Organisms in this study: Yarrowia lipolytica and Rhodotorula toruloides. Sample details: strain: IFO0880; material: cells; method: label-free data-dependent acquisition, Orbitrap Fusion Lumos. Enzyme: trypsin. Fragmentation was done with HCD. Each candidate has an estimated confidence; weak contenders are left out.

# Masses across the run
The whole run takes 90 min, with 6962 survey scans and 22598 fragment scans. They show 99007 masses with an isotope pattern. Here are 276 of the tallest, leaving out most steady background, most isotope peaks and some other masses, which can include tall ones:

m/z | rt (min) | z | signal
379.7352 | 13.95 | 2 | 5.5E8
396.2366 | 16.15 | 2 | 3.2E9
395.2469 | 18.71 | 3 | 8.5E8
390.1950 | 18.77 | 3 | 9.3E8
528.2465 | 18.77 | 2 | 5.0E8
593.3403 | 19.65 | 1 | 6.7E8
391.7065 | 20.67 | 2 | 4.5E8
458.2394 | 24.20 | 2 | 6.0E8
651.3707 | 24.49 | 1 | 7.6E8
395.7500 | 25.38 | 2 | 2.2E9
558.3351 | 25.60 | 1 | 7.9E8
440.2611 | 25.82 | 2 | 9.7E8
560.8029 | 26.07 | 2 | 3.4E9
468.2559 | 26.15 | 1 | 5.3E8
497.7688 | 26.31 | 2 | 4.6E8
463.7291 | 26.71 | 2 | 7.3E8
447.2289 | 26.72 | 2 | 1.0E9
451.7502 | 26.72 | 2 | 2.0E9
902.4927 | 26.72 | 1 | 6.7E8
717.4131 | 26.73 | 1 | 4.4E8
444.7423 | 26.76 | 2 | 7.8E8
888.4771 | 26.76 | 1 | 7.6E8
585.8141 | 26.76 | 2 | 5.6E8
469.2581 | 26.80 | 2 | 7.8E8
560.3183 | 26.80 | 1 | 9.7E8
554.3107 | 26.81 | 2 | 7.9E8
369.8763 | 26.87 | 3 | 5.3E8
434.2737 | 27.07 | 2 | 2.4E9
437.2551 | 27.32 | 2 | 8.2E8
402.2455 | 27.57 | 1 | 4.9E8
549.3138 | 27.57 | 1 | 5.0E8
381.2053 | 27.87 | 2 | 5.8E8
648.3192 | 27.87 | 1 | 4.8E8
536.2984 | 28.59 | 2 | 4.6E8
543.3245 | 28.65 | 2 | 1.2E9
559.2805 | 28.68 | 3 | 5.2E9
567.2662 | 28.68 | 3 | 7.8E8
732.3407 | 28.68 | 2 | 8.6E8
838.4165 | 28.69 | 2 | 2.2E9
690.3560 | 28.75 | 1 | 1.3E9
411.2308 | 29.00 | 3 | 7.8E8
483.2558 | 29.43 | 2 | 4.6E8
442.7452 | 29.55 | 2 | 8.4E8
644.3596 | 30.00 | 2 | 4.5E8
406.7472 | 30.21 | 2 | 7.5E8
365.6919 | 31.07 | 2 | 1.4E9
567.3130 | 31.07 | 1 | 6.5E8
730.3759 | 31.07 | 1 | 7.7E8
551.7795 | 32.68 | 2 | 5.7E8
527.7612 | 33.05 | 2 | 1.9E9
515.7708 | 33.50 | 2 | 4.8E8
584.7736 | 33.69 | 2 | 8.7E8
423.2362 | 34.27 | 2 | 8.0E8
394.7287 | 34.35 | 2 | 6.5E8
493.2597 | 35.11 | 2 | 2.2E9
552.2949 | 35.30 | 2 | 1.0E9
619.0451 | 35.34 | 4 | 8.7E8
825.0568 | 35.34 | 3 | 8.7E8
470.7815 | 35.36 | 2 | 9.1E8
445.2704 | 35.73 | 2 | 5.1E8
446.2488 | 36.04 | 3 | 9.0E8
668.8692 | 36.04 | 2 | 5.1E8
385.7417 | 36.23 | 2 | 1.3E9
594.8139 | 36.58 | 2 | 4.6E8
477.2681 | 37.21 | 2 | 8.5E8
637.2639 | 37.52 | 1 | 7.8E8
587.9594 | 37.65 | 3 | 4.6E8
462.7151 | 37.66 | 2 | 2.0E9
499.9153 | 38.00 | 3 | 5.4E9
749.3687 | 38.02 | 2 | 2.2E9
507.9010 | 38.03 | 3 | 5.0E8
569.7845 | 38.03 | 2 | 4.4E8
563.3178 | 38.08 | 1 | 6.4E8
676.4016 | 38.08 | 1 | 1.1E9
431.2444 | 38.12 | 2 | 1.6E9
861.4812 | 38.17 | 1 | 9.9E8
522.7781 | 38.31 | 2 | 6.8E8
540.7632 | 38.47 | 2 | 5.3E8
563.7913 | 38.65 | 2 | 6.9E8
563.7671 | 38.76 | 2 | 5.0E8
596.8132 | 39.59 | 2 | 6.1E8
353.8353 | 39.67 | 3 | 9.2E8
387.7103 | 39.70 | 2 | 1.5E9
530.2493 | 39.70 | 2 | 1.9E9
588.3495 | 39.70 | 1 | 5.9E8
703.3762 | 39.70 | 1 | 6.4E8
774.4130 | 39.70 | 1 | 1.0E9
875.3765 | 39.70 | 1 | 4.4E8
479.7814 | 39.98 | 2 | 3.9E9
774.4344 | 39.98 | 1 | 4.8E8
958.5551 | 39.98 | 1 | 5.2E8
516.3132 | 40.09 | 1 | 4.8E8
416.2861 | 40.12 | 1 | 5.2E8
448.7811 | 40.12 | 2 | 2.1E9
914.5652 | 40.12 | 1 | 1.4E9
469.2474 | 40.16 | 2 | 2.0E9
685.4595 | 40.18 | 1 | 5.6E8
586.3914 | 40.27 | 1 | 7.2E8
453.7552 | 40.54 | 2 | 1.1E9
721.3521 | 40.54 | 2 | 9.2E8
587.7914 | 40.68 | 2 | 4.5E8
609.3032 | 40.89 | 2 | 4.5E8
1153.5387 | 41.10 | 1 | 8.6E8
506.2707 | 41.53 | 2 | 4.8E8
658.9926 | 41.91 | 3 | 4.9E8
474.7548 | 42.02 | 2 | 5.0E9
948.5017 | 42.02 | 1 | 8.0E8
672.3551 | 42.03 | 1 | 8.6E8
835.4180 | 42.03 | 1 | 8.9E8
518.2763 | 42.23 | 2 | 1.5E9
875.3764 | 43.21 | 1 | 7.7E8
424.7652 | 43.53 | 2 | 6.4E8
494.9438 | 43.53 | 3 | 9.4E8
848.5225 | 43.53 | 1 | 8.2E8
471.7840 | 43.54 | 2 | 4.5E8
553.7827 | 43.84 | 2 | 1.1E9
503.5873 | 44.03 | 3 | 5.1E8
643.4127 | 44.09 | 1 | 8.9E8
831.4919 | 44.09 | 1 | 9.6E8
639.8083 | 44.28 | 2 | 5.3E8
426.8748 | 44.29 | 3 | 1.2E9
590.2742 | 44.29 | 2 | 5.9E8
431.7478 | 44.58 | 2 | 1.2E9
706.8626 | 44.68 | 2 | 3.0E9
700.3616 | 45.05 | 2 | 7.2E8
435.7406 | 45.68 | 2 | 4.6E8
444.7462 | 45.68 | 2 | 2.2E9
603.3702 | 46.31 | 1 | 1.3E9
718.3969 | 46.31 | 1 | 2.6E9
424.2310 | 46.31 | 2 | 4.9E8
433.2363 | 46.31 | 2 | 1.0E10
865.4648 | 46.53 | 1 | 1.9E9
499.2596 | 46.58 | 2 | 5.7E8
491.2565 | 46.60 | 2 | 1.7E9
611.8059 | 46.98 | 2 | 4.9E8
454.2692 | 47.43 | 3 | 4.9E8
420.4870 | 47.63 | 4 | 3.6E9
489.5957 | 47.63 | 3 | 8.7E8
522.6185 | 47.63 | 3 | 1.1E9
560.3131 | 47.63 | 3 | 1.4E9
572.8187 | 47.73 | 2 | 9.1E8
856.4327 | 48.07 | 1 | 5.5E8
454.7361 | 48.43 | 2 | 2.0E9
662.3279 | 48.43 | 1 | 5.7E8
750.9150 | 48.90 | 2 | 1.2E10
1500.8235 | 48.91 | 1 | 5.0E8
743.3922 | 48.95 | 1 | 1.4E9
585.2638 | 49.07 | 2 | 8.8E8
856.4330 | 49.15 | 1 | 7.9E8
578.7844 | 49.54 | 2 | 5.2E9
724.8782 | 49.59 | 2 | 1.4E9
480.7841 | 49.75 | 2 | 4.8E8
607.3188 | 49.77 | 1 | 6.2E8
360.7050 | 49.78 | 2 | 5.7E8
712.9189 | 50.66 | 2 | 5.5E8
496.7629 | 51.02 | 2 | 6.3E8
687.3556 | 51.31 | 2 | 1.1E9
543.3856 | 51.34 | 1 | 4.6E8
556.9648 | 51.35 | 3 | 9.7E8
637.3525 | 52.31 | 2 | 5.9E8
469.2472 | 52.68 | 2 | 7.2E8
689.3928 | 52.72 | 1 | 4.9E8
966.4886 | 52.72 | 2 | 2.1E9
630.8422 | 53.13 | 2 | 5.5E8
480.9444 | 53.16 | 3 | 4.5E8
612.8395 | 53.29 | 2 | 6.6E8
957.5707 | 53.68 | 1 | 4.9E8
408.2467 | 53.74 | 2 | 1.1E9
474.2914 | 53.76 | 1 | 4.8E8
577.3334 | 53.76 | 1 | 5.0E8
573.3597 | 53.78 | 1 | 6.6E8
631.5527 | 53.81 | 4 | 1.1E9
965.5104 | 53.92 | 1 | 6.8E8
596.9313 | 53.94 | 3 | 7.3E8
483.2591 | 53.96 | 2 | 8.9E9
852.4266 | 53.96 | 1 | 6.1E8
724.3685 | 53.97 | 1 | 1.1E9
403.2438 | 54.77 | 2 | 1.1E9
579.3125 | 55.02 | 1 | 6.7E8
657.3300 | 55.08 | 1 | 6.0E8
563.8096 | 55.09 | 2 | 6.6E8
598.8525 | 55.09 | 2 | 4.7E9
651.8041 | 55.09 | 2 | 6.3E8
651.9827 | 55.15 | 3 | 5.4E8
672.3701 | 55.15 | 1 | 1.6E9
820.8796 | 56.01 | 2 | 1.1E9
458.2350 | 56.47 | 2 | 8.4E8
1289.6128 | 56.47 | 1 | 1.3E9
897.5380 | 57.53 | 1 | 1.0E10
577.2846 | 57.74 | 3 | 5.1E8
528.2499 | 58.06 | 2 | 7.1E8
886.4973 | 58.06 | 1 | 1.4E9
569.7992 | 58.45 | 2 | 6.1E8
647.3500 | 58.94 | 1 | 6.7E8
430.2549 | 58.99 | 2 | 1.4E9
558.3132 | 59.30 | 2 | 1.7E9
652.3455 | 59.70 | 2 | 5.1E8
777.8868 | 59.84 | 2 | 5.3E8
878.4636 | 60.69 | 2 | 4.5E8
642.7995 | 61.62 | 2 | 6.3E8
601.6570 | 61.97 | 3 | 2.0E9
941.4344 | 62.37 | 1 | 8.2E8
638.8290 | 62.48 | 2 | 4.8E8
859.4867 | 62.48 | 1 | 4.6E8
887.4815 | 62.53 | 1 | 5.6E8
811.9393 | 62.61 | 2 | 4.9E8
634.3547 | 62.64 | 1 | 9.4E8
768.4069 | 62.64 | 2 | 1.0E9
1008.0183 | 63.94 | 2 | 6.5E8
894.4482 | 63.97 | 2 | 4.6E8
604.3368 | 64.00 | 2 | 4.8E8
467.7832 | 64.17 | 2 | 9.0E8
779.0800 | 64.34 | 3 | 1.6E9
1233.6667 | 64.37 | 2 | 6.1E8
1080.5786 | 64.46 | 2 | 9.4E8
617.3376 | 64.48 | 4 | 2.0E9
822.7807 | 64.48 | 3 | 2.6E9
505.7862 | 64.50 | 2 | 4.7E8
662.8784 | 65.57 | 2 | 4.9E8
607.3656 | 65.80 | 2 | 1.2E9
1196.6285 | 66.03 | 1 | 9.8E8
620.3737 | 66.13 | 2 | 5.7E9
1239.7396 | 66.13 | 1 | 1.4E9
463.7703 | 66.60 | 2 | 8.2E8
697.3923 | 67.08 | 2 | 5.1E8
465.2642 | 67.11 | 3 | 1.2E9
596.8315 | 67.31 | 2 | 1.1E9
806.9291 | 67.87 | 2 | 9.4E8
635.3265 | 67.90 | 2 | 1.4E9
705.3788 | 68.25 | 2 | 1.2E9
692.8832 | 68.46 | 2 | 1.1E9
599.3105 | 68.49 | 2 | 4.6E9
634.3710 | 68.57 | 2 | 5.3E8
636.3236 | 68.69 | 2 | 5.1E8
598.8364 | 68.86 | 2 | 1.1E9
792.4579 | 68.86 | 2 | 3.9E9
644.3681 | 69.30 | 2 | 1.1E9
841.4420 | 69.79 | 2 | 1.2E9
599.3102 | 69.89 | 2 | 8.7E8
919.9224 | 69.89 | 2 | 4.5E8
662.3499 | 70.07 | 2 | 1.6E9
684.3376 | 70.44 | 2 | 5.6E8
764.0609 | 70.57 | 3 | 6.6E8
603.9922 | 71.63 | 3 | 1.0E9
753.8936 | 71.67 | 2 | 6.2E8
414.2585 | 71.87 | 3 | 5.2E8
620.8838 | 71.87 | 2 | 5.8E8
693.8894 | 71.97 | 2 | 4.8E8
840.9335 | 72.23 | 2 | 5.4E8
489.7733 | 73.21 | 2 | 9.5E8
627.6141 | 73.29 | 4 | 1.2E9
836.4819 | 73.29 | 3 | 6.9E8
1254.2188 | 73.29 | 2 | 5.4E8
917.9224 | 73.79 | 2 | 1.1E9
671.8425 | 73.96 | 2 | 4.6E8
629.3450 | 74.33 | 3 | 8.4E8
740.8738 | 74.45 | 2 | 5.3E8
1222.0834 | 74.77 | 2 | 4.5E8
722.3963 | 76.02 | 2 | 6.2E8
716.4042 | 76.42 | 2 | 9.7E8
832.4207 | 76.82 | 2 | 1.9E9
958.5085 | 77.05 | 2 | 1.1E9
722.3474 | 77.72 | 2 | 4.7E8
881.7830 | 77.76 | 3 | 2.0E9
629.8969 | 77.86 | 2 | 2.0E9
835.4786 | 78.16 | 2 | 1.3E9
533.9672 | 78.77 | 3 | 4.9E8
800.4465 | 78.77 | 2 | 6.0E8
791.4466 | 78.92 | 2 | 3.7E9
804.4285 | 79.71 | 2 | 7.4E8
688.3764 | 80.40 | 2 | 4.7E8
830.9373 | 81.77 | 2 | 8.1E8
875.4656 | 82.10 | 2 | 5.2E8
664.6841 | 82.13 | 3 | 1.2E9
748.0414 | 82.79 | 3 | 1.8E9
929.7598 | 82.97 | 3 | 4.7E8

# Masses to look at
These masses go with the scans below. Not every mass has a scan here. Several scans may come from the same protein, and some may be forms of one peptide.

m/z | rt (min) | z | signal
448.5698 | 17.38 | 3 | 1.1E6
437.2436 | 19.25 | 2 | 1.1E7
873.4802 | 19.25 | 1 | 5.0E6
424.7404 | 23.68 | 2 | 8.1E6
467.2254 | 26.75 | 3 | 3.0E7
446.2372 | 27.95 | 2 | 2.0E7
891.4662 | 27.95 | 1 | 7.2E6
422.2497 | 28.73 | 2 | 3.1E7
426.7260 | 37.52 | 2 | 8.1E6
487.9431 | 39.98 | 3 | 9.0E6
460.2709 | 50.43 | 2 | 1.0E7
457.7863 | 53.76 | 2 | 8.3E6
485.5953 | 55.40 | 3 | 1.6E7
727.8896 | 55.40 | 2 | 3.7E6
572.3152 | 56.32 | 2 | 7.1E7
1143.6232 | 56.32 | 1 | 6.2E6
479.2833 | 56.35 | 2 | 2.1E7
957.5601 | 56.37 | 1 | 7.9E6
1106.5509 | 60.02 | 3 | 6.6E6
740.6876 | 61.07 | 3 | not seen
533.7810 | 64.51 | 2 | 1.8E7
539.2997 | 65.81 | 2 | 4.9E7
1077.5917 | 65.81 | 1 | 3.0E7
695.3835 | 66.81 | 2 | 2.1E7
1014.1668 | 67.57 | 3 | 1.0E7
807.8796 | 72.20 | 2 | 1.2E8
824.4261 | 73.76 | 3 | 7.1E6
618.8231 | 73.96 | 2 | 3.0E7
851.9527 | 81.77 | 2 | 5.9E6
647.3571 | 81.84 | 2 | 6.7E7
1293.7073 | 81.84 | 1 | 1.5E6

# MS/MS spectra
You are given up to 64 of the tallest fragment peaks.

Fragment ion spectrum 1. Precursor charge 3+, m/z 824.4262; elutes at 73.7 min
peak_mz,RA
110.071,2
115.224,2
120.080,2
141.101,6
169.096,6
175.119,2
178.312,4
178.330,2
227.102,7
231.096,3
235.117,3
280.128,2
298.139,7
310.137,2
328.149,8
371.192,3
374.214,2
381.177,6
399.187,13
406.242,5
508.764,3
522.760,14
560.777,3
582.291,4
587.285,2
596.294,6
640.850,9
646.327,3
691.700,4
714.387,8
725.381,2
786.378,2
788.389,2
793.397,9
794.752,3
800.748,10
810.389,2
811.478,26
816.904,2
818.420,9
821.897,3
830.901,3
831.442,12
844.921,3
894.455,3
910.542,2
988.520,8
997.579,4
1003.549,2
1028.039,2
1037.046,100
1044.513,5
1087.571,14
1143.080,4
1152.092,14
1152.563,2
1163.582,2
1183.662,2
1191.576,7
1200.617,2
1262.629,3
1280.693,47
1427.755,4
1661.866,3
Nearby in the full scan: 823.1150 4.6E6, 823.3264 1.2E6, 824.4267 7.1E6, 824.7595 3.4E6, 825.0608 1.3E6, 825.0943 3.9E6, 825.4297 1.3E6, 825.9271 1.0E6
Top hit: APETPGGSLPHFPGESVPNLIAQR [very high, 99%]
Fragment assignments: 110.071 [Imm-H], 120.080 [Imm-F], 141.101 [a2], 169.096 [b2], 175.119 [y1], 227.102 [internal-PE], 231.096 [internal-ET], 235.117 [internal-PH], 280.128 [b3-H2O], 298.139 [b3], 310.137 [internal-PET-H2O], 328.149 [internal-PET], 371.192 [a4], 374.214 [y3], 381.177 [b4-H2O], 399.187 [b4], 406.242 [y7^2], 522.760 [b11^2], 587.285 [b12-H2O^2], 596.294 [b12^2], 640.850 [y12^2], 714.387 [y13^2], 725.381 [y21^3], 800.748 [y23^3], 811.478 [y7], 818.420 [parent-H2O^3], 821.897 [b17-H2O^2], 830.901 [b17^2], 831.442 [y15^2], 910.542 [y8], 988.520 [y19^2], 997.579 [y9], 1028.039 [y20-H2O^2], 1037.046 [y20^2], 1044.513 [b11], 1087.571 [y21^2], 1143.080 [y22-H2O^2], 1152.092 [y22^2], 1163.582 [a12], 1191.576 [b12], 1200.617 [y23^2], 1280.693 [y12], 1427.755 [y13], 1661.866 [y15]

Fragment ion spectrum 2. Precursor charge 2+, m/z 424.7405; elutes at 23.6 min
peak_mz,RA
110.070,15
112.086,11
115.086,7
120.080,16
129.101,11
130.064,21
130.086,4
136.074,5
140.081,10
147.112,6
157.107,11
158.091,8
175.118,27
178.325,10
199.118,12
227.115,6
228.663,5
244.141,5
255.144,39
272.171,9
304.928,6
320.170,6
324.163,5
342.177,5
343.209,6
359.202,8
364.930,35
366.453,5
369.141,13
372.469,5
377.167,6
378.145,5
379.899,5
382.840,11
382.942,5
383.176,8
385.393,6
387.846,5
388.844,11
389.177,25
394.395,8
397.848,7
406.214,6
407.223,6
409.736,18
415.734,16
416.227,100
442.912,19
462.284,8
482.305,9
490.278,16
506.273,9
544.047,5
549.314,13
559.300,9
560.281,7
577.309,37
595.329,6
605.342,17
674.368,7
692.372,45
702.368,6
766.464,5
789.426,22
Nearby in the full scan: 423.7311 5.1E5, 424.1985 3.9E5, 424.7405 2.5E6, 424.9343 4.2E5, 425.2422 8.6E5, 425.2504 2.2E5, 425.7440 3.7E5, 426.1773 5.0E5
Top hit: RSVFSPR [very high, 99%]
Fragment assignments: 112.086 [Imm-R-NH3], 120.080 [Imm-F], 157.107 [y1-H2O], 158.091 [y1-NH3], 175.118 [y1], 227.115 [b2-NH3], 244.141 [b2], 255.144 [y2-NH3], 272.171 [y2], 342.177 [y3-NH3], 343.209 [b3], 359.202 [y3], 415.734 [parent-H2O^2], 416.227 [parent-NH3^2], 462.284 [a4], 490.278 [b4], 506.273 [y4], 549.314 [a5], 559.300 [b5-H2O], 560.281 [b5-NH3], 577.309 [b5], 605.342 [y5], 674.368 [b6], 692.372 [y6]

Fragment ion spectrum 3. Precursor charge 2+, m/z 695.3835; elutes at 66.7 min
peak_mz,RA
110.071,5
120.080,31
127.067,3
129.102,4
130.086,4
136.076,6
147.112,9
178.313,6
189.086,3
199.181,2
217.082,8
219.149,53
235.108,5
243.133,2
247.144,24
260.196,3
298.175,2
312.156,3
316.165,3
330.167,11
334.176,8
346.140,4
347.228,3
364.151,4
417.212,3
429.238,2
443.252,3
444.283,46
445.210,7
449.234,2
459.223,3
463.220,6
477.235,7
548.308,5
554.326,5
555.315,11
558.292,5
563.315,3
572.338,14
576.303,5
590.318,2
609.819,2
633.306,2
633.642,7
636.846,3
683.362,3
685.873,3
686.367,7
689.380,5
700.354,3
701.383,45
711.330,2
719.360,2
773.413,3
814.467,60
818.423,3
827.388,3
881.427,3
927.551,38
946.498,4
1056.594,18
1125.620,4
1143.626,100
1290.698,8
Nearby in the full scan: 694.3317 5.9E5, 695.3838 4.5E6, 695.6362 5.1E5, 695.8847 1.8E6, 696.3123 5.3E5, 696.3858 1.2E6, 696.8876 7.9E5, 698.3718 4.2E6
Top hit: VFSELLEQPSIK [very high, 99%]
Fragment assignments: 120.080 [Imm-F], 129.102 [y1-H2O], 130.086 [y1-NH3], 147.112 [y1], 189.086 [internal-SE-CO], 217.082 [internal-SE], 219.149 [a2], 235.108 [internal-FS], 243.133 [internal-EL], 247.144 [b2], 260.196 [y2], 298.175 [internal-PSI], 312.156 [internal-SEL-H2O], 316.165 [b3-H2O], 330.167 [internal-SEL], 334.176 [b3], 346.140 [internal-FSE-H2O], 347.228 [y3], 364.151 [internal-FSE], 443.252 [internal-SELL], 444.283 [y4], 445.210 [b4-H2O], 463.220 [b4], 477.235 [internal-FSEL], 548.308 [a5], 554.326 [y5-H2O], 555.315 [y5-NH3], 558.292 [b5-H2O], 563.315 [y10-H2O^2], 572.338 [y5], 576.303 [b5], 636.846 [y11-H2O^2], 689.380 [b6], 701.383 [y6], 814.467 [y7], 818.423 [b7], 927.551 [y8], 946.498 [b8], 1056.594 [y9], 1125.620 [y10-H2O], 1143.626 [y10], 1290.698 [y11]

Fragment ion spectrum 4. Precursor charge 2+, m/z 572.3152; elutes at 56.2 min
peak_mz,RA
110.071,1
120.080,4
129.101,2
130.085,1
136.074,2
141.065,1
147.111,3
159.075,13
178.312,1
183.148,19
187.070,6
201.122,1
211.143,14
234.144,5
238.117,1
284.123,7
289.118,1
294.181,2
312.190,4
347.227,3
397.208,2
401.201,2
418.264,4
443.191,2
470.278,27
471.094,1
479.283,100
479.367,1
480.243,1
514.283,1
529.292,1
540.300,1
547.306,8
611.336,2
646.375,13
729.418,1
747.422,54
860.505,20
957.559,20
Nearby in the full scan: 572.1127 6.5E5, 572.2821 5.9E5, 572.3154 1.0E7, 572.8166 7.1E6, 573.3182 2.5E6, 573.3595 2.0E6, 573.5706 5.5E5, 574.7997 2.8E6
Top hit: DAPLTVEALSK [very high, 99%]
Fragment assignments: 129.101 [y1-H2O], 130.085 [y1-NH3], 147.111 [y1], 159.075 [a2], 183.148 [internal-PL-CO], 187.070 [b2], 201.122 [internal-TV], 211.143 [internal-PL], 234.144 [y2], 284.123 [b3], 294.181 [internal-PLT-H2O], 312.190 [internal-PLT], 347.227 [y3], 397.208 [b4], 401.201 [internal-TVEA], 418.264 [y4], 470.278 [y9-H2O^2], 479.283 [y9^2], 480.243 [b5-H2O], 529.292 [y5-H2O], 540.300 [internal-PLTVE], 547.306 [y5], 611.336 [internal-PLTVEA], 646.375 [y6], 729.418 [y7-H2O], 747.422 [y7], 860.505 [y8], 957.559 [y9]

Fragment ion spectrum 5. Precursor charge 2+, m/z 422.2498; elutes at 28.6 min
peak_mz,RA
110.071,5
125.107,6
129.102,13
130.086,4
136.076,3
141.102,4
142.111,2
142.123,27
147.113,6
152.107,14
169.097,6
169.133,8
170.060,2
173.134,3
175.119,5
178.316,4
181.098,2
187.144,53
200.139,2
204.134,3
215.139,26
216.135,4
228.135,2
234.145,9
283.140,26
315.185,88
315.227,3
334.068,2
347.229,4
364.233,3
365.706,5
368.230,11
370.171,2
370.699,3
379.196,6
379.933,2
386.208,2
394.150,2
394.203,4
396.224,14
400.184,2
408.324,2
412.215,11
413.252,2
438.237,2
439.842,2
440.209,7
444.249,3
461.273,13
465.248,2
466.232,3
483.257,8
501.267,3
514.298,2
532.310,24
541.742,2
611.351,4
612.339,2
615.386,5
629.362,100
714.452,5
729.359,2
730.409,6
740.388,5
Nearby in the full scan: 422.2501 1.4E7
Top hit: LTPANLSK [very high, 99%]
Fragment assignments: 129.102 [y1-H2O], 130.086 [y1-NH3], 141.102 [internal-PA-CO], 147.113 [y1], 169.097 [internal-PA], 187.144 [a2], 200.139 [internal-NL-CO], 215.139 [b2], 216.135 [y2-H2O], 228.135 [internal-NL], 234.145 [y2], 283.140 [internal-PAN], 315.185 [y6^2], 347.229 [y3], 365.706 [y7^2], 396.224 [internal-PANL], 444.249 [y4-NH3], 461.273 [y4], 483.257 [internal-PANLS], 514.298 [y5-H2O], 532.310 [y5], 611.351 [y6-H2O], 612.339 [y6-NH3], 629.362 [y6], 730.409 [y7]

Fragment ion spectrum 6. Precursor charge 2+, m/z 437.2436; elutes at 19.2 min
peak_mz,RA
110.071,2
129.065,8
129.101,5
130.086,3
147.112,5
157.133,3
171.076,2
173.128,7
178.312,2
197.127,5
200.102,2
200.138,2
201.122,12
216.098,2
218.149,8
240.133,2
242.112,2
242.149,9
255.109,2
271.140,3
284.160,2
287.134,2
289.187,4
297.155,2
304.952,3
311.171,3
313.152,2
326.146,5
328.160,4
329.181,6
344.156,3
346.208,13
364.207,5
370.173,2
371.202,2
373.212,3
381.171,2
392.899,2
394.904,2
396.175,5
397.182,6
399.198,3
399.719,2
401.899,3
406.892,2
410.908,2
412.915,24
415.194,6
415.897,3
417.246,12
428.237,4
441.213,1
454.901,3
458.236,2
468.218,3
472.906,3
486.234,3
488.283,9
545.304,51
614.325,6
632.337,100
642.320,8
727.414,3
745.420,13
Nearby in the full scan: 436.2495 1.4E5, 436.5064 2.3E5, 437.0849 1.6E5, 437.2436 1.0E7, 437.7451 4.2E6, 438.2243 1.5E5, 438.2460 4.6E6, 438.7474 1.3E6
Top hit: GALSGAAGAAK [very high, 99%]
Fragment assignments: 129.065 [b2], 129.101 [y1-H2O], 130.086 [y1-NH3], 147.112 [y1], 200.102 [internal-GAA], 200.138 [y2-H2O], 201.122 [y2-NH3], 216.098 [internal-SGA], 218.149 [y2], 242.149 [b3], 271.140 [internal-AAGA], 287.134 [internal-SGAA], 289.187 [y3], 311.171 [b4-H2O], 329.181 [b4], 346.208 [y4], 364.207 [y9-H2O^2], 373.212 [y9^2], 417.246 [y5], 428.237 [parent-H2O^2], 488.283 [y6], 545.304 [y7], 614.325 [y8-H2O], 632.337 [y8], 727.414 [y9-H2O], 745.420 [y9]

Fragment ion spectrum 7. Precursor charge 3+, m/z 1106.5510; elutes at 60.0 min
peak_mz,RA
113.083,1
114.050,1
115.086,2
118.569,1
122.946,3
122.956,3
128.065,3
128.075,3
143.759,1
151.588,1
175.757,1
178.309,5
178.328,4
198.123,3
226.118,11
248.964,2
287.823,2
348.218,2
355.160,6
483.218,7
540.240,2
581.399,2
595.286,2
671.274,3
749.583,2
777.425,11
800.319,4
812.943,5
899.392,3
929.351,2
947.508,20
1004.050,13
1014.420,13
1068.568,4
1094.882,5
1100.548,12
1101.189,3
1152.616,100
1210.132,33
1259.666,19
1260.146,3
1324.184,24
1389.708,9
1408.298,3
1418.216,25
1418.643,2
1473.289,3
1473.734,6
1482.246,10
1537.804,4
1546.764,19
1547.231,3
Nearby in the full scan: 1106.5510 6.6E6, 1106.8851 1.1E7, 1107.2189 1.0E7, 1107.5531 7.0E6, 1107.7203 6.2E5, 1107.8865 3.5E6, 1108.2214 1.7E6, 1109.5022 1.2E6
Top hit: PQEQGMEVDPAELPATAPQASTSVSTPAPVRR [high, 90%]
Fragment assignments: 198.123 [a2], 226.118 [b2], 348.218 [y6^2], 355.160 [b3], 483.218 [b4], 540.240 [b5], 671.274 [b6], 777.425 [y15^2], 800.319 [b7], 812.943 [y16^2], 899.392 [b8], 947.508 [y19^2], 1004.050 [y20^2], 1014.420 [b9], 1068.568 [y21^2], 1100.548 [parent-H2O^3], 1152.616 [y23^2], 1210.132 [y24^2], 1259.666 [y25^2], 1324.184 [y26^2], 1389.708 [y27^2], 1418.216 [y28^2], 1473.734 [y29-NH3^2], 1482.246 [y29^2], 1546.764 [y30^2]

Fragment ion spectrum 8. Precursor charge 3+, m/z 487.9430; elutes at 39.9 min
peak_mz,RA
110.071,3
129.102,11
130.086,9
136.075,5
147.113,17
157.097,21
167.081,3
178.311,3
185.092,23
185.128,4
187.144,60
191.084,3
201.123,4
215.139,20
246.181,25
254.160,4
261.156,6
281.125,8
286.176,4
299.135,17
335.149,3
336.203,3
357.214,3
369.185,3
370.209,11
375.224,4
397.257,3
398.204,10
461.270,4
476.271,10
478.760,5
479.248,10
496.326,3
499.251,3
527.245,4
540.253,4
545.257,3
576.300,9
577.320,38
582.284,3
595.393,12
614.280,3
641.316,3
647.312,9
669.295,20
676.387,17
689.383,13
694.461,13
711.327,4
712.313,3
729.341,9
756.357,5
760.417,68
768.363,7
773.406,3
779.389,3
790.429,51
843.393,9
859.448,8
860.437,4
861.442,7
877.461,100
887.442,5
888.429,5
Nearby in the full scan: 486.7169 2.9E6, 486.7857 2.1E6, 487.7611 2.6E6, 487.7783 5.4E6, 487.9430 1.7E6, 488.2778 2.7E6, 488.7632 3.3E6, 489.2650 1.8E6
Top hit: RPDGNEVVVVHLK [high, 90%]
Fragment assignments: 110.071 [Imm-H], 129.102 [y1-H2O], 130.086 [y1-NH3], 147.113 [y1], 254.160 [b2], 335.149 [b6^2], 369.185 [b3], 397.257 [y3], 496.326 [y4], 540.253 [b5], 595.393 [y5], 669.295 [b6], 694.461 [y6], 768.363 [b7]

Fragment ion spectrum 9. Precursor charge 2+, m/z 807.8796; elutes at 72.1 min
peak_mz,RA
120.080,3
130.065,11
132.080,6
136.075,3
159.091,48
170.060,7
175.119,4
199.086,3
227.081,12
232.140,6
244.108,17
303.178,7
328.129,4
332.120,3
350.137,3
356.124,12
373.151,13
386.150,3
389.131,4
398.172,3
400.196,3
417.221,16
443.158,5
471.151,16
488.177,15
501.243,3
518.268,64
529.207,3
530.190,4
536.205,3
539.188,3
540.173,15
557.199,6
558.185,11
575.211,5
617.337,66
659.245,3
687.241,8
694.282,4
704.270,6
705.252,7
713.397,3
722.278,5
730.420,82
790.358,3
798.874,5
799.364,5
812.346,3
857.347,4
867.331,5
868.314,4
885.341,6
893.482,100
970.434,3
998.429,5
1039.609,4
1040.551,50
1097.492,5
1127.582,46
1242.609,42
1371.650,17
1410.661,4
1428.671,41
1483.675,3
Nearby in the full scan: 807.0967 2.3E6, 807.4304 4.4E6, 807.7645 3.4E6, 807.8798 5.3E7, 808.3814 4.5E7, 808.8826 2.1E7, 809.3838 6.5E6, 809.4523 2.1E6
Top hit: WGEDSFYLVTNAGR [very high, 99%]
Fragment assignments: 120.080 [Imm-F], 136.075 [Imm-Y], 159.091 [Imm-W], 175.119 [y1], 232.140 [y2], 244.108 [b2], 303.178 [y3], 350.137 [internal-DSF], 373.151 [b3], 389.131 [internal-GEDS], 398.172 [internal-SFY], 400.196 [y4-NH3], 417.221 [y4], 488.177 [b4], 501.243 [y5-NH3], 518.268 [y5], 557.199 [b5-H2O], 575.211 [b5], 617.337 [y6], 694.282 [a6], 704.270 [b6-H2O], 713.397 [y7-NH3], 722.278 [b6], 730.420 [y7], 798.874 [parent-H2O^2], 799.364 [parent-NH3^2], 857.347 [a7], 867.331 [b7-H2O], 885.341 [b7], 893.482 [y8], 970.434 [a8], 998.429 [b8], 1040.551 [y9], 1097.492 [b9], 1127.582 [y10], 1242.609 [y11], 1371.650 [y12], 1410.661 [y13-H2O], 1428.671 [y13]

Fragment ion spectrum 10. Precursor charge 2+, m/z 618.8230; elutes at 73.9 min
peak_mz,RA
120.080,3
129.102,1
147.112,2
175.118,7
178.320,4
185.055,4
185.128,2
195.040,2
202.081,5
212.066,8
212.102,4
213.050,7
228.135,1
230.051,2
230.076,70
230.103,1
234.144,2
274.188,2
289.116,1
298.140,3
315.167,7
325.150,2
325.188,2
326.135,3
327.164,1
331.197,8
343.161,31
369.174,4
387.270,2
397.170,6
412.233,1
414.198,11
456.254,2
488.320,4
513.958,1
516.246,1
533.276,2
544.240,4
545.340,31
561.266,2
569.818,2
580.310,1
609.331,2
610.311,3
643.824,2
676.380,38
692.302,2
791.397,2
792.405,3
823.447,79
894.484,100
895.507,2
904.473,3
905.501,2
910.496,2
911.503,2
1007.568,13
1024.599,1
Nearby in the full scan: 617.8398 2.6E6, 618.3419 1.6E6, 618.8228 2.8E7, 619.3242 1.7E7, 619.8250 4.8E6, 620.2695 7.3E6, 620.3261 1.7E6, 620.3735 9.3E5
Top hit: DNIAFMGTLVR [very high, 99%]
Fragment assignments: 120.080 [Imm-F], 175.118 [y1], 185.128 [internal-IA], 202.081 [a2], 212.066 [b2-H2O], 213.050 [b2-NH3], 228.135 [internal-NI], 230.076 [b2], 274.188 [y2], 315.167 [a3], 325.150 [b3-H2O], 326.135 [b3-NH3], 343.161 [b3], 387.270 [y3], 397.170 [b4-NH3], 414.198 [b4], 488.320 [y4], 544.240 [b5-NH3], 545.340 [y5], 561.266 [b5], 610.311 [parent-NH3^2], 676.380 [y6], 692.302 [b6], 823.447 [y7], 894.484 [y8], 1007.568 [y9]

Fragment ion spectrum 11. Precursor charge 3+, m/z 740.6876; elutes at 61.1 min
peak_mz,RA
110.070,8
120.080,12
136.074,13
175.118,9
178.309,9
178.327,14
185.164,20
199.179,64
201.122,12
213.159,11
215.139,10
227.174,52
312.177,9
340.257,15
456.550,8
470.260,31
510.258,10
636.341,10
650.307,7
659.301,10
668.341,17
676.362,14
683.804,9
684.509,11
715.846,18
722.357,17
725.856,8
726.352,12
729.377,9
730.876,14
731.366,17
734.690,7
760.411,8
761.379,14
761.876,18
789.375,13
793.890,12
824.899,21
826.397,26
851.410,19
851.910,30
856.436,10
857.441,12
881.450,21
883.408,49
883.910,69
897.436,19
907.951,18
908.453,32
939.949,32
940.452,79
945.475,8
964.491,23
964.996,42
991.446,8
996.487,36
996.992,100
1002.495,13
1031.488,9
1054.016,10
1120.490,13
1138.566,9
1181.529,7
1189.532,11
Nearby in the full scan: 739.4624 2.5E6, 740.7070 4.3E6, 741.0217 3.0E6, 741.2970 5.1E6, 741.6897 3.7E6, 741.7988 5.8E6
Top hit: GTGDQLAFLQGGDDAGLDEGRK [high, 90%]
Fragment assignments: 120.080 [Imm-F], 650.307 [y13-H2O^2], 659.301 [y13^2], 715.846 [y14^2], 734.690 [parent-H2O^3], 789.375 [y15^2], 824.899 [y16^2], 881.450 [y17^2], 945.475 [y18^2], 1031.488 [y20^2], 1189.532 [y12]

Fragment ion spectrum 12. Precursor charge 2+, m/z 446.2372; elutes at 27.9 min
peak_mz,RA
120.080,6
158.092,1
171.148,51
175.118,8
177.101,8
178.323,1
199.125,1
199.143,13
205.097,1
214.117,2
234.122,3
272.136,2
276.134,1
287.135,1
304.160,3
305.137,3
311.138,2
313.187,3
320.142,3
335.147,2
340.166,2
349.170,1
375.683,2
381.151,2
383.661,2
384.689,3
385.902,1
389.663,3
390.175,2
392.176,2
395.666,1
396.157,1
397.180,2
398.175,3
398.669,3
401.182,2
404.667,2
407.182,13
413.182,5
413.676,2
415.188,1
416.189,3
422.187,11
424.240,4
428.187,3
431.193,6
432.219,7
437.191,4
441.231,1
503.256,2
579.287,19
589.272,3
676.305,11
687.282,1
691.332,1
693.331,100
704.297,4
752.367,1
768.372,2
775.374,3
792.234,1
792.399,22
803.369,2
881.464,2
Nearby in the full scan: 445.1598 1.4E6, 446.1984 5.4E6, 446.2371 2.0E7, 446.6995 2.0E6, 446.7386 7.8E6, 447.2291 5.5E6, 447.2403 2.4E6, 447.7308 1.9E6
Top hit: VVNFQER [very high, 99%]
Fragment assignments: 120.080 [Imm-F], 158.092 [y1-NH3], 171.148 [a2], 175.118 [y1], 199.143 [b2], 214.117 [internal-VN], 276.134 [internal-FQ], 287.135 [y2-NH3], 304.160 [y2], 313.187 [b3], 390.175 [internal-NFQ], 432.219 [y3], 579.287 [y4], 676.305 [y5-NH3], 693.331 [y5], 775.374 [y6-NH3], 792.399 [y6]

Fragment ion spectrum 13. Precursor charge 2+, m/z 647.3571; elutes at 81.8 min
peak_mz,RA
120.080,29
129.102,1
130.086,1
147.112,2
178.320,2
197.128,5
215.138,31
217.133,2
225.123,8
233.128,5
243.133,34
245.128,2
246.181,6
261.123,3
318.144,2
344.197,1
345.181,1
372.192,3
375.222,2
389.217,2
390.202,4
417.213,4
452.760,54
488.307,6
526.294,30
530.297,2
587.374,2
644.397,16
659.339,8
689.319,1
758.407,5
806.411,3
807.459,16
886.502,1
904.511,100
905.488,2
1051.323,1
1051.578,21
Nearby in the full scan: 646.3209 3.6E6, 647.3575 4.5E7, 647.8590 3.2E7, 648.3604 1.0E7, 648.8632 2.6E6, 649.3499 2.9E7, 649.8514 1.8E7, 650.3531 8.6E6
Top hit: ELFPYGVLEVK [very high, 99%]
Fragment assignments: 120.080 [Imm-F], 129.102 [y1-H2O], 130.086 [y1-NH3], 147.112 [y1], 215.138 [a2], 217.133 [internal-FP-CO], 225.123 [b2-H2O], 233.128 [internal-PY-CO], 243.133 [b2], 245.128 [internal-FP], 246.181 [y2], 261.123 [internal-PY], 318.144 [internal-PYG], 372.192 [b3-H2O], 375.222 [y3], 390.202 [b3], 417.213 [internal-PYGV], 452.760 [y8^2], 488.307 [y4], 526.294 [y9^2], 530.297 [internal-PYGVL], 587.374 [y5], 644.397 [y6], 659.339 [internal-PYGVLE], 806.411 [b7], 807.459 [y7], 886.502 [y8-H2O], 904.511 [y8], 1051.578 [y9]

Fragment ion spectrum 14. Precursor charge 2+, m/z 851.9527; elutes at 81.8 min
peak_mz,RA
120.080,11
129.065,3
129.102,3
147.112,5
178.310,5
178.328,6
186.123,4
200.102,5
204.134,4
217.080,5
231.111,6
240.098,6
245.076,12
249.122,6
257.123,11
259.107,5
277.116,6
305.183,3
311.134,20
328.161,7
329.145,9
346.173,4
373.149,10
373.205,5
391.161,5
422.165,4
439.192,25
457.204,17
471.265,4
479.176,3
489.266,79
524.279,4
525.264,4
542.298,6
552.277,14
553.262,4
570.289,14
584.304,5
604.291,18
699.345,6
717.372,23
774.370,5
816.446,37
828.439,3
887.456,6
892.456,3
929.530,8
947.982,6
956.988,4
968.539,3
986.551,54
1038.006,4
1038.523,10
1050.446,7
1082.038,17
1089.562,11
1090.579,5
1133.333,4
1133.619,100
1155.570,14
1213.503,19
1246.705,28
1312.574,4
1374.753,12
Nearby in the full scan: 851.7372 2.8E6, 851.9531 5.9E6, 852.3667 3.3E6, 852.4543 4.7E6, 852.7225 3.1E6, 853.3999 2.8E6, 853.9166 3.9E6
Top hit: EAQQIFGIVLDPSTGK [very high, 99%]
Fragment assignments: 120.080 [Imm-F], 129.102 [y1-H2O], 147.112 [y1], 186.123 [y2-H2O], 200.102 [internal-AQ], 204.134 [y2], 257.123 [internal-QQ], 305.183 [y3], 311.134 [b3-H2O], 328.161 [internal-AQQ], 329.145 [b3], 439.192 [b4-H2O], 457.204 [b4], 489.266 [y5], 552.277 [b5-H2O], 553.262 [b5-NH3], 570.289 [b5], 604.291 [y6], 699.345 [b6-H2O], 717.372 [y7], 774.370 [b7], 816.446 [y8], 887.456 [b8], 929.530 [y9], 986.551 [y10], 1133.619 [y11], 1246.705 [y12], 1374.753 [y13]
Looks chimeric with: DEFSYQEMIAHLPLASHPNPEK (3+, m/z 851.74): 245.076 [b2], 373.205 [y3], 479.176 [b4], 584.304 [y5], 1089.562 [y10]

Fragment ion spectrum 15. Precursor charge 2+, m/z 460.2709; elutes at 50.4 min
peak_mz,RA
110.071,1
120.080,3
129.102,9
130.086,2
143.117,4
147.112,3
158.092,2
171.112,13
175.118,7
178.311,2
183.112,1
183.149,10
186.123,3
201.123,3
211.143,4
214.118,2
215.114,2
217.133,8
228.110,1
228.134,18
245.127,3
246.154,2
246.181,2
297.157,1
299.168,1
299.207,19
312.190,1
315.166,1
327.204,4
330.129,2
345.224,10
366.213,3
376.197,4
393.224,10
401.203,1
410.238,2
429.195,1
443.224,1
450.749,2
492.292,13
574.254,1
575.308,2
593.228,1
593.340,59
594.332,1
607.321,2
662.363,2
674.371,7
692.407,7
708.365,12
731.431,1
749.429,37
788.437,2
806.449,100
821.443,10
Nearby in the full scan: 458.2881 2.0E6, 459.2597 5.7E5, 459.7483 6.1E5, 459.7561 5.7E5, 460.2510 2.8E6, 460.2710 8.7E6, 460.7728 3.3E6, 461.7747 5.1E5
Top hit: IGGVTVFAR [very high, 99%]
Fragment assignments: 120.080 [Imm-F], 143.117 [a2], 158.092 [y1-NH3], 171.112 [b2], 175.118 [y1], 183.112 [internal-VT-H2O], 201.123 [internal-VT], 214.118 [internal-GGV], 228.134 [b3], 246.154 [y2], 299.207 [a4], 315.166 [internal-GGVT], 327.204 [b4], 366.213 [y7-H2O^2], 376.197 [y3-NH3], 393.224 [y3], 410.238 [b5-H2O], 492.292 [y4], 593.340 [y5], 692.407 [y6], 749.429 [y7], 788.437 [y8-H2O], 806.449 [y8]

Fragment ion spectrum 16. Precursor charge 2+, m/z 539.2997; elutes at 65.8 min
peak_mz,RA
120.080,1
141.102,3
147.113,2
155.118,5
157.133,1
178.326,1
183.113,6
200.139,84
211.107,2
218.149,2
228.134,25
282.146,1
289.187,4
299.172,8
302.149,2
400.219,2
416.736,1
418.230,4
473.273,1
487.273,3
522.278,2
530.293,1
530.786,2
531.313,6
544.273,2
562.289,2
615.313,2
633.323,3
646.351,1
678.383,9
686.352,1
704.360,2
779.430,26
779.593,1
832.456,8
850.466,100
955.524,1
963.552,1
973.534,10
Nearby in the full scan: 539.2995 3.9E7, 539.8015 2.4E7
Top hit: NIATFLEAAK [very high, 99%]
Fragment assignments: 120.080 [Imm-F], 147.113 [y1], 200.139 [a2], 211.107 [b2-NH3], 218.149 [y2], 228.134 [b2], 282.146 [b3-NH3], 289.187 [y3], 299.172 [b3], 400.219 [b4], 416.736 [y8-H2O^2], 418.230 [y4], 473.273 [y9-H2O^2], 530.293 [parent-H2O^2], 530.786 [parent-NH3^2], 531.313 [y5], 678.383 [y6], 779.430 [y7], 832.456 [y8-H2O], 850.466 [y8], 963.552 [y9]

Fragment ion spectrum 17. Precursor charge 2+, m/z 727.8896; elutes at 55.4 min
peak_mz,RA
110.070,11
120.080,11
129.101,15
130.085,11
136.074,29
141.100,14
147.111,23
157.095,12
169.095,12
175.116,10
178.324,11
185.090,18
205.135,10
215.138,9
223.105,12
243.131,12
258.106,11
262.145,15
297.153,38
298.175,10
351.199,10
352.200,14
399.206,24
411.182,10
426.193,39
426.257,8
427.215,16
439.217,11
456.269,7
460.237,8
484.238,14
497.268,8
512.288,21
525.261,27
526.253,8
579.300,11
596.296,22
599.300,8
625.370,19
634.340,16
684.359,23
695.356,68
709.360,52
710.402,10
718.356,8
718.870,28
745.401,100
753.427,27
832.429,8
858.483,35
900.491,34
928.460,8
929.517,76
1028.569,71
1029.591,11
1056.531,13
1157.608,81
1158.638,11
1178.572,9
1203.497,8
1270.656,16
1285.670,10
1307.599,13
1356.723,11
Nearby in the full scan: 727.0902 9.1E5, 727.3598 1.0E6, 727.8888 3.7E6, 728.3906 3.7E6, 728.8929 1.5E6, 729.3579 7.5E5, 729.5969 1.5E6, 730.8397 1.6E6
Top hit: SPIEQFQIIHSR [very high, 99%]
Fragment assignments: 110.070 [Imm-H], 120.080 [Imm-F], 157.095 [a2], 175.116 [y1], 185.090 [b2], 262.145 [y2], 298.175 [b3], 399.206 [y3], 427.215 [b4], 512.288 [y4], 579.300 [y9^2], 625.370 [y5], 684.359 [y11^2], 718.870 [parent-H2O^2], 753.427 [y6], 900.491 [y7], 1157.608 [y9]

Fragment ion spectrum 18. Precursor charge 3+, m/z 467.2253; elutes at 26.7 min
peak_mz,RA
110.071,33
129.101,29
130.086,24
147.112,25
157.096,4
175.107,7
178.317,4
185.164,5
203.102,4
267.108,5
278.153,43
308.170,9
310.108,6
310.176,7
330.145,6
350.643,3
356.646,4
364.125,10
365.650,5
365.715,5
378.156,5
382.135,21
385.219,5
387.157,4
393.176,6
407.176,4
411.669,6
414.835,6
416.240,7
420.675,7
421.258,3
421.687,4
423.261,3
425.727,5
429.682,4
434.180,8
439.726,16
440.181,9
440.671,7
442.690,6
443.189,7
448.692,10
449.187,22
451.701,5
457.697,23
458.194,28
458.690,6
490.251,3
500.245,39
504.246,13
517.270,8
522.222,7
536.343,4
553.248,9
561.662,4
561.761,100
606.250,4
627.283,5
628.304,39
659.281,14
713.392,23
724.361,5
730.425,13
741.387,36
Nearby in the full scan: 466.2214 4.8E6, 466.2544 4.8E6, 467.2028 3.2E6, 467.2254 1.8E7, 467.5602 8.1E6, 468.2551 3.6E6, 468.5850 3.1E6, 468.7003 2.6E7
Top hit: RDIDQIHEDMK [very high, 99%]
Fragment assignments: 110.071 [Imm-H], 129.101 [y1-H2O], 130.086 [y1-NH3], 147.112 [y1], 267.108 [internal-HE], 278.153 [y2], 330.145 [y5^2], 364.125 [internal-HED-H2O], 382.135 [internal-HED], 385.219 [b3], 393.176 [y3], 439.726 [b7^2], 500.245 [b4], 504.246 [b8^2], 522.222 [y4], 553.248 [b9-NH3^2], 561.761 [b9^2], 627.283 [b10^2], 628.304 [b5], 659.281 [y5], 713.392 [a6], 724.361 [b6-NH3], 741.387 [b6]

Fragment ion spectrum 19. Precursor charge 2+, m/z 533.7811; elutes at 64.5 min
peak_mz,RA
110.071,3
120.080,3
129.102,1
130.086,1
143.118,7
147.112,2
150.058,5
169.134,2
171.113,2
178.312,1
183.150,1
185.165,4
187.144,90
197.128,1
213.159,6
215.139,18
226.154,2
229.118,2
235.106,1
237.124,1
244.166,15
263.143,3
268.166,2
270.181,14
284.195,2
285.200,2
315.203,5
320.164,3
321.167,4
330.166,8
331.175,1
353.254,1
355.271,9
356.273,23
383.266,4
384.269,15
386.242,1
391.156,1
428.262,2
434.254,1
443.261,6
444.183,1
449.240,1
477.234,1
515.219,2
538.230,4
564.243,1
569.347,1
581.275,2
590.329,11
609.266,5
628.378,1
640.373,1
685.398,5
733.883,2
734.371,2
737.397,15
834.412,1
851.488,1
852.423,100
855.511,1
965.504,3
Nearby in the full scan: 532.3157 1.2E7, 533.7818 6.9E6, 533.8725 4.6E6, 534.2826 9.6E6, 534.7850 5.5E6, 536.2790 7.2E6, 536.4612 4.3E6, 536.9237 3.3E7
Top hit: TIDFFGAAPK [very high, 99%]
Fragment assignments: 120.080 [Imm-F], 129.102 [y1-H2O], 130.086 [y1-NH3], 147.112 [y1], 187.144 [a2], 197.128 [b2-H2O], 215.139 [b2], 226.154 [y2-H2O], 229.118 [internal-ID], 244.166 [y2], 315.203 [y3], 330.166 [b3], 386.242 [y4], 443.261 [y5], 449.240 [a4], 477.234 [b4], 590.329 [y6], 737.397 [y7], 834.412 [y8-H2O], 852.423 [y8], 965.504 [y9]

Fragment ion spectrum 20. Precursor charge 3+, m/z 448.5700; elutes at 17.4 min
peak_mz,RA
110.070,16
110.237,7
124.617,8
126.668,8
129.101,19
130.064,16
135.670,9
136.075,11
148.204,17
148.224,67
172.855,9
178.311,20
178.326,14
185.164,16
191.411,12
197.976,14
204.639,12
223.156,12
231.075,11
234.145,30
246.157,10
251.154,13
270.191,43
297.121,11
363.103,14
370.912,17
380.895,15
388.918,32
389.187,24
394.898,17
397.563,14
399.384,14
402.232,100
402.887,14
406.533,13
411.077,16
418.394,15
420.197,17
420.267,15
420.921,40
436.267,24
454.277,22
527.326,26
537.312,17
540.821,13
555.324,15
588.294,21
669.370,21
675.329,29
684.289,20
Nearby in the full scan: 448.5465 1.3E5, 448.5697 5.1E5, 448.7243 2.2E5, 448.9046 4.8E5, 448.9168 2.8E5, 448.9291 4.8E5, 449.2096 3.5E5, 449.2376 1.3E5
Top hit: RLPSTNSGEPASK [very high, 98%]
Fragment assignments: 129.101 [y1-H2O], 234.145 [y2], 270.191 [b2], 402.232 [y4], 436.267 [b4-H2O], 454.277 [b4], 527.326 [a5], 537.312 [b5-H2O], 555.324 [b5], 588.294 [y6], 669.370 [b6], 675.329 [y7]

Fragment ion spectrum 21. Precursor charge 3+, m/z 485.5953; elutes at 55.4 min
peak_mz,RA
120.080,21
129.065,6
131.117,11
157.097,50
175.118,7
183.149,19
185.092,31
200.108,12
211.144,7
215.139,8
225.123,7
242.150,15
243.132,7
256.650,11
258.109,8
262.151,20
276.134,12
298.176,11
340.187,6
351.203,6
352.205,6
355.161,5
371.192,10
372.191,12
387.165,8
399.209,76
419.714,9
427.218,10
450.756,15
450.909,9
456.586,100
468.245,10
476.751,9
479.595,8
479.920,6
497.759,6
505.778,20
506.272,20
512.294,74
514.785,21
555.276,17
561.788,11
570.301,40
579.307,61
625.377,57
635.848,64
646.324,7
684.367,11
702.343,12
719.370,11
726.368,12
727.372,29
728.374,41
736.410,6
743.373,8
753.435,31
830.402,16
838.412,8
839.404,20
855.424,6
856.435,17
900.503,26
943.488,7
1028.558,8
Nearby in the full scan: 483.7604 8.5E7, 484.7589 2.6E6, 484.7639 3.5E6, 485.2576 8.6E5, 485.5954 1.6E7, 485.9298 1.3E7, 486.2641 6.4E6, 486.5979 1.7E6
The same neutral mass as scan 17, in a different charge state and at about the same time. Recurring here: that scan's y2, y3, y4, y5, y6, y7, y9^2 and y11^2.
Top hit: SPIEQFQIIHSR [very high, 99%]
Fragment assignments: 120.080 [Imm-F], 157.097 [a2], 175.118 [y1], 183.149 [internal-PI-CO], 185.092 [b2], 200.108 [y3^2], 211.144 [internal-PI], 215.139 [internal-IE-CO], 225.123 [internal-IE-H2O], 242.150 [internal-QI], 243.132 [internal-IE], 256.650 [y4^2], 258.109 [internal-EQ], 262.151 [y2], 276.134 [internal-QF], 298.176 [b3], 340.187 [internal-PIE], 371.192 [internal-IEQ], 399.209 [y3], 427.218 [b4], 450.756 [y7^2], 456.586 [y11^3], 468.245 [internal-PIEQ], 479.595 [parent-H2O^3], 479.920 [parent-NH3^3], 505.778 [y8-H2O^2], 506.272 [y8-NH3^2], 512.294 [y4], 514.785 [y8^2], 555.276 [b5], 570.301 [y9-H2O^2], 579.307 [y9^2], 625.377 [y5], 635.848 [y10^2], 684.367 [y11^2], 702.343 [b6], 736.410 [y6-NH3], 743.373 [internal-PIEQFQ], 753.435 [y6], 830.402 [b7], 900.503 [y7], 943.488 [b8], 1028.558 [y8]

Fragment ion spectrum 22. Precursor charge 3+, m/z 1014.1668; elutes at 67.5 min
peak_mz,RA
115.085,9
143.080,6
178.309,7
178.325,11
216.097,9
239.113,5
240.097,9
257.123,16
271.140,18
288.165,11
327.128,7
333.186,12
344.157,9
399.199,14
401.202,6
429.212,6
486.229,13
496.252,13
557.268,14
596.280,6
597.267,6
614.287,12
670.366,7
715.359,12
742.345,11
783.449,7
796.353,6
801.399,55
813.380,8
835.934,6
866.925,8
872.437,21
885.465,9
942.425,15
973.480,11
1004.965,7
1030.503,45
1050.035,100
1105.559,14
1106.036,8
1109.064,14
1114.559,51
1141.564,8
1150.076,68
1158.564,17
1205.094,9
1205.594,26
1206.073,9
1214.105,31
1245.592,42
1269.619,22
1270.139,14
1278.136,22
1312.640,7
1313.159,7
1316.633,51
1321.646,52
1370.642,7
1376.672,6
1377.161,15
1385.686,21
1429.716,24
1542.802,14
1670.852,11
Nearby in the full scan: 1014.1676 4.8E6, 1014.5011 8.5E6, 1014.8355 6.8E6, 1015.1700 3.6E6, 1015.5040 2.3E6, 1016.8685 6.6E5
Top hit: AAQQSQQAEPTMVQLLASQGTAPAHYASR [very high, 99%]
Fragment assignments: 115.085 [a2], 143.080 [b2], 216.097 [internal-QS], 257.123 [internal-QQ], 271.140 [b3], 333.186 [y3], 344.157 [internal-QQS], 399.199 [b4], 401.202 [y7^2], 429.212 [internal-PTMV], 486.229 [b5], 496.252 [y4], 596.280 [b6-H2O], 597.267 [b6-NH3], 614.287 [b6], 715.359 [y14^2], 742.345 [b7], 796.353 [b8-NH3], 801.399 [y7], 813.380 [b8], 835.934 [y16^2], 872.437 [y8], 885.465 [y17^2], 942.425 [b9], 973.480 [y9], 1030.503 [y10], 1050.035 [y20^2], 1105.559 [y21-H2O^2], 1106.036 [y21-NH3^2], 1114.559 [y21^2], 1141.564 [y22-NH3^2], 1150.076 [y22^2], 1158.564 [y11], 1205.094 [y23-H2O^2], 1205.594 [y23-NH3^2], 1214.105 [y23^2], 1245.592 [y12], 1269.619 [y24-NH3^2], 1278.136 [y24^2], 1312.640 [y25-H2O^2], 1316.633 [y13], 1321.646 [y25^2], 1370.642 [b13], 1376.672 [y26-H2O^2], 1377.161 [y26-NH3^2], 1385.686 [y26^2], 1429.716 [y14], 1542.802 [y15], 1670.852 [y16]

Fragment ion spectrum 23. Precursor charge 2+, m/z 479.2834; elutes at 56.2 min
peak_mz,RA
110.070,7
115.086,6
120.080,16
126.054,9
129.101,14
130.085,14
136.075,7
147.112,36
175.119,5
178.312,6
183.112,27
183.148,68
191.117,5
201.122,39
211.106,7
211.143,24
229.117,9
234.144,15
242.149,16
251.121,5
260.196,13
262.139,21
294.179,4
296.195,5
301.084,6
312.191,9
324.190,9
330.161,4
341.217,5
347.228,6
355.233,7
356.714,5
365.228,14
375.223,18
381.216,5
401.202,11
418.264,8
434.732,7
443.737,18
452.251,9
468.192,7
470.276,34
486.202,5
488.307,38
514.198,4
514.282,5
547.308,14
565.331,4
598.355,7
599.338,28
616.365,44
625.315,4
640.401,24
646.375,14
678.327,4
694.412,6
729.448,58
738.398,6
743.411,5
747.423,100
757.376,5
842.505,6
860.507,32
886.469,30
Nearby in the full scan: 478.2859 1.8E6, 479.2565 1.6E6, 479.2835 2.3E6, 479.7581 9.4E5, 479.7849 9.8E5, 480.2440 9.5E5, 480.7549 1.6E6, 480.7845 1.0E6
Compared with scan 4, the neutral mass is about 186.06 Da lighter. The two peak together, so the shorter may have broken off the longer in the ion source. The peaks in common include scan 4's y1, y2, y3, y4, y5, y6, y7 and y8. Shifted by that mass: that scan's b4 to 211.143 (b2 here).
Top hit: PLTVEALSK [very high, 99%]
Fragment assignments: 129.101 [y1-H2O], 130.085 [y1-NH3], 147.112 [y1], 183.148 [a2], 201.122 [y4-NH3^2], 211.143 [b2], 234.144 [y2], 294.179 [b3-H2O], 312.191 [b3], 347.228 [y3], 401.202 [internal-TVEA], 418.264 [y4], 470.276 [parent-H2O^2], 547.308 [y5], 646.375 [y6], 747.423 [y7], 860.507 [y8]
Looks chimeric with: EVIQLLDK (2+, m/z 479.28): 229.117 [b2], 262.139 [y2], 375.223 [y3], 488.307 [y4], 616.365 [y5], 729.448 [y6]

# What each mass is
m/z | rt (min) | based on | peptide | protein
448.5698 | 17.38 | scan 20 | RLPSTNSGEPASK | HECT-type E3 ubiquitin transferase (A0A0K3CEP6)
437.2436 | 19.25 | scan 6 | GALSGAAGAAK | HECT-type E3 ubiquitin transferase (A0A0K3CEP6)
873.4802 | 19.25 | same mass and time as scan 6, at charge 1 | GALSGAAGAAK | HECT-type E3 ubiquitin transferase (A0A0K3CEP6)
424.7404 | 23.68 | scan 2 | RSVFSPR | Vacuolar sorting protein Vps3844 C-terminal domain-containing protein (A0A0K3C5L4)
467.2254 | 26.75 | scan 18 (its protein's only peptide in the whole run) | RDIDQIHEDMK | FGENESH: predicted gene_1.802 protein (A0A0K3CCP7) (rests on one peptide)
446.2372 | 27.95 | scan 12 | VVNFQER | Vacuolar transporter chaperone complex subunit 4 (A0A2T0ADB3)
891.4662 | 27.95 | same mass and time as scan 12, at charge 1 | VVNFQER | Vacuolar transporter chaperone complex subunit 4 (A0A2T0ADB3)
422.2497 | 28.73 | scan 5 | LTPANLSK | Vacuolar transporter chaperone complex subunit 4 (A0A2T0ADB3)
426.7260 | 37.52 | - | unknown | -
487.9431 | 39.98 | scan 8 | RPDGNEVVVVHLK | Vacuolar sorting protein Vps3844 C-terminal domain-containing protein (A0A0K3C5L4)
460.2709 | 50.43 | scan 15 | IGGVTVFAR | Calcium-transporting ATPase (A0A0K3C9U8)
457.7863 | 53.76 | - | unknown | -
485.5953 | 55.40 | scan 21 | SPIEQFQIIHSR | AP-2 complex subunit alpha (A0A0K3CG15)
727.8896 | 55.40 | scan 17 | SPIEQFQIIHSR | AP-2 complex subunit alpha (A0A0K3CG15)
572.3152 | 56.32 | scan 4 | DAPLTVEALSK | HECT-type E3 ubiquitin transferase (A0A0K3CEP6)
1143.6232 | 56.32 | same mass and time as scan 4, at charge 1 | DAPLTVEALSK | HECT-type E3 ubiquitin transferase (A0A0K3CEP6)
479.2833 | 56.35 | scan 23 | PLTVEALSK | HECT-type E3 ubiquitin transferase (A0A0K3CEP6)
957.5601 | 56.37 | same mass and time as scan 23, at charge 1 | PLTVEALSK | HECT-type E3 ubiquitin transferase (A0A0K3CEP6)
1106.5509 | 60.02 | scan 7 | PQEQGMEVDPAELPATAPQASTSVSTPAPVRR | HECT-type E3 ubiquitin transferase (A0A0K3CEP6)
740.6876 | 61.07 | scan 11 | GTGDQLAFLQGGDDAGLDEGRK | Vacuolar sorting protein Vps3844 C-terminal domain-containing protein (A0A0K3C5L4)
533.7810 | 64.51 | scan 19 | TIDFFGAAPK | HECT-type E3 ubiquitin transferase (A0A0K3CEP6)
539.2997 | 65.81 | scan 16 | NIATFLEAAK | HECT-type E3 ubiquitin transferase (A0A0K3CEP6)
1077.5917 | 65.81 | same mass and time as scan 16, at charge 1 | NIATFLEAAK | HECT-type E3 ubiquitin transferase (A0A0K3CEP6)
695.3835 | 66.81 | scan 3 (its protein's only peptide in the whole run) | VFSELLEQPSIK | PCI domain-containing protein (A0A0K3CCL8) (rests on one peptide)
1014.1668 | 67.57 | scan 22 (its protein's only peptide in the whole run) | AAQQSQQAEPTMVQLLASQGTAPAHYASR | non-specific serine/threonine protein kinase (A0A0K3CEV0) (rests on one peptide)
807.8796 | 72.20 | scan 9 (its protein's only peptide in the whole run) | WGEDSFYLVTNAGR | Aminomethyltransferase (A0A0K3CBB6) (rests on one peptide)
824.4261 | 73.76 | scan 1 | APETPGGSLPHFPGESVPNLIAQR | HECT-type E3 ubiquitin transferase (A0A0K3CEP6)
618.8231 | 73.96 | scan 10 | DNIAFMGTLVR | Calcium-transporting ATPase (A0A0K3C9U8)
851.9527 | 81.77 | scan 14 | EAQQIFGIVLDPSTGK | AP-2 complex subunit alpha (A0A0K3CG15)
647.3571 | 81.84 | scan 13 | ELFPYGVLEVK | Vacuolar transporter chaperone complex subunit 4 (A0A2T0ADB3)
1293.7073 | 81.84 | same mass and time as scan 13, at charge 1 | ELFPYGVLEVK | Vacuolar transporter chaperone complex subunit 4 (A0A2T0ADB3)

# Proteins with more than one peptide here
- Scans 1, 4, 6, 7, 16, 19, 20 and 23: 8 peptides of HECT-type E3 ubiquitin transferase (FGENESH: predicted gene_6.181, A0A0K3CEP6). These scans cover residues 216-247, 1774-1783, 2134-2144, 3037-3060, 3198-3208 and 3311-3333 of its 3819 residues.
- Scans 2, 8 and 11: 3 peptides of Vacuolar sorting protein Vps3844 C-terminal domain-containing protein (FGENESH: predicted gene_2.9, A0A0K3C5L4). These scans cover residues 68-89, 232-244 and 335-341 of its 463 residues.
- Scans 5, 12 and 13: 3 peptides of Vacuolar transporter chaperone complex subunit 4 (AAT19DRAFT_13009, A0A2T0ADB3). These scans cover residues 57-63, 468-478 and 647-654 of its 829 residues.
- Scans 10 and 15: 2 peptides of Calcium-transporting ATPase (FGENESH: predicted gene_2.457, A0A0K3C9U8). These scans cover residues 323-333 and 713-721 of its 1014 residues.
- Scans 14, 17 and 21: 2 peptides of AP-2 complex subunit alpha (FGENESH: predicted gene_8.380, A0A0K3CG15). These scans cover residues 509-520 and 880-895 of its 978 residues.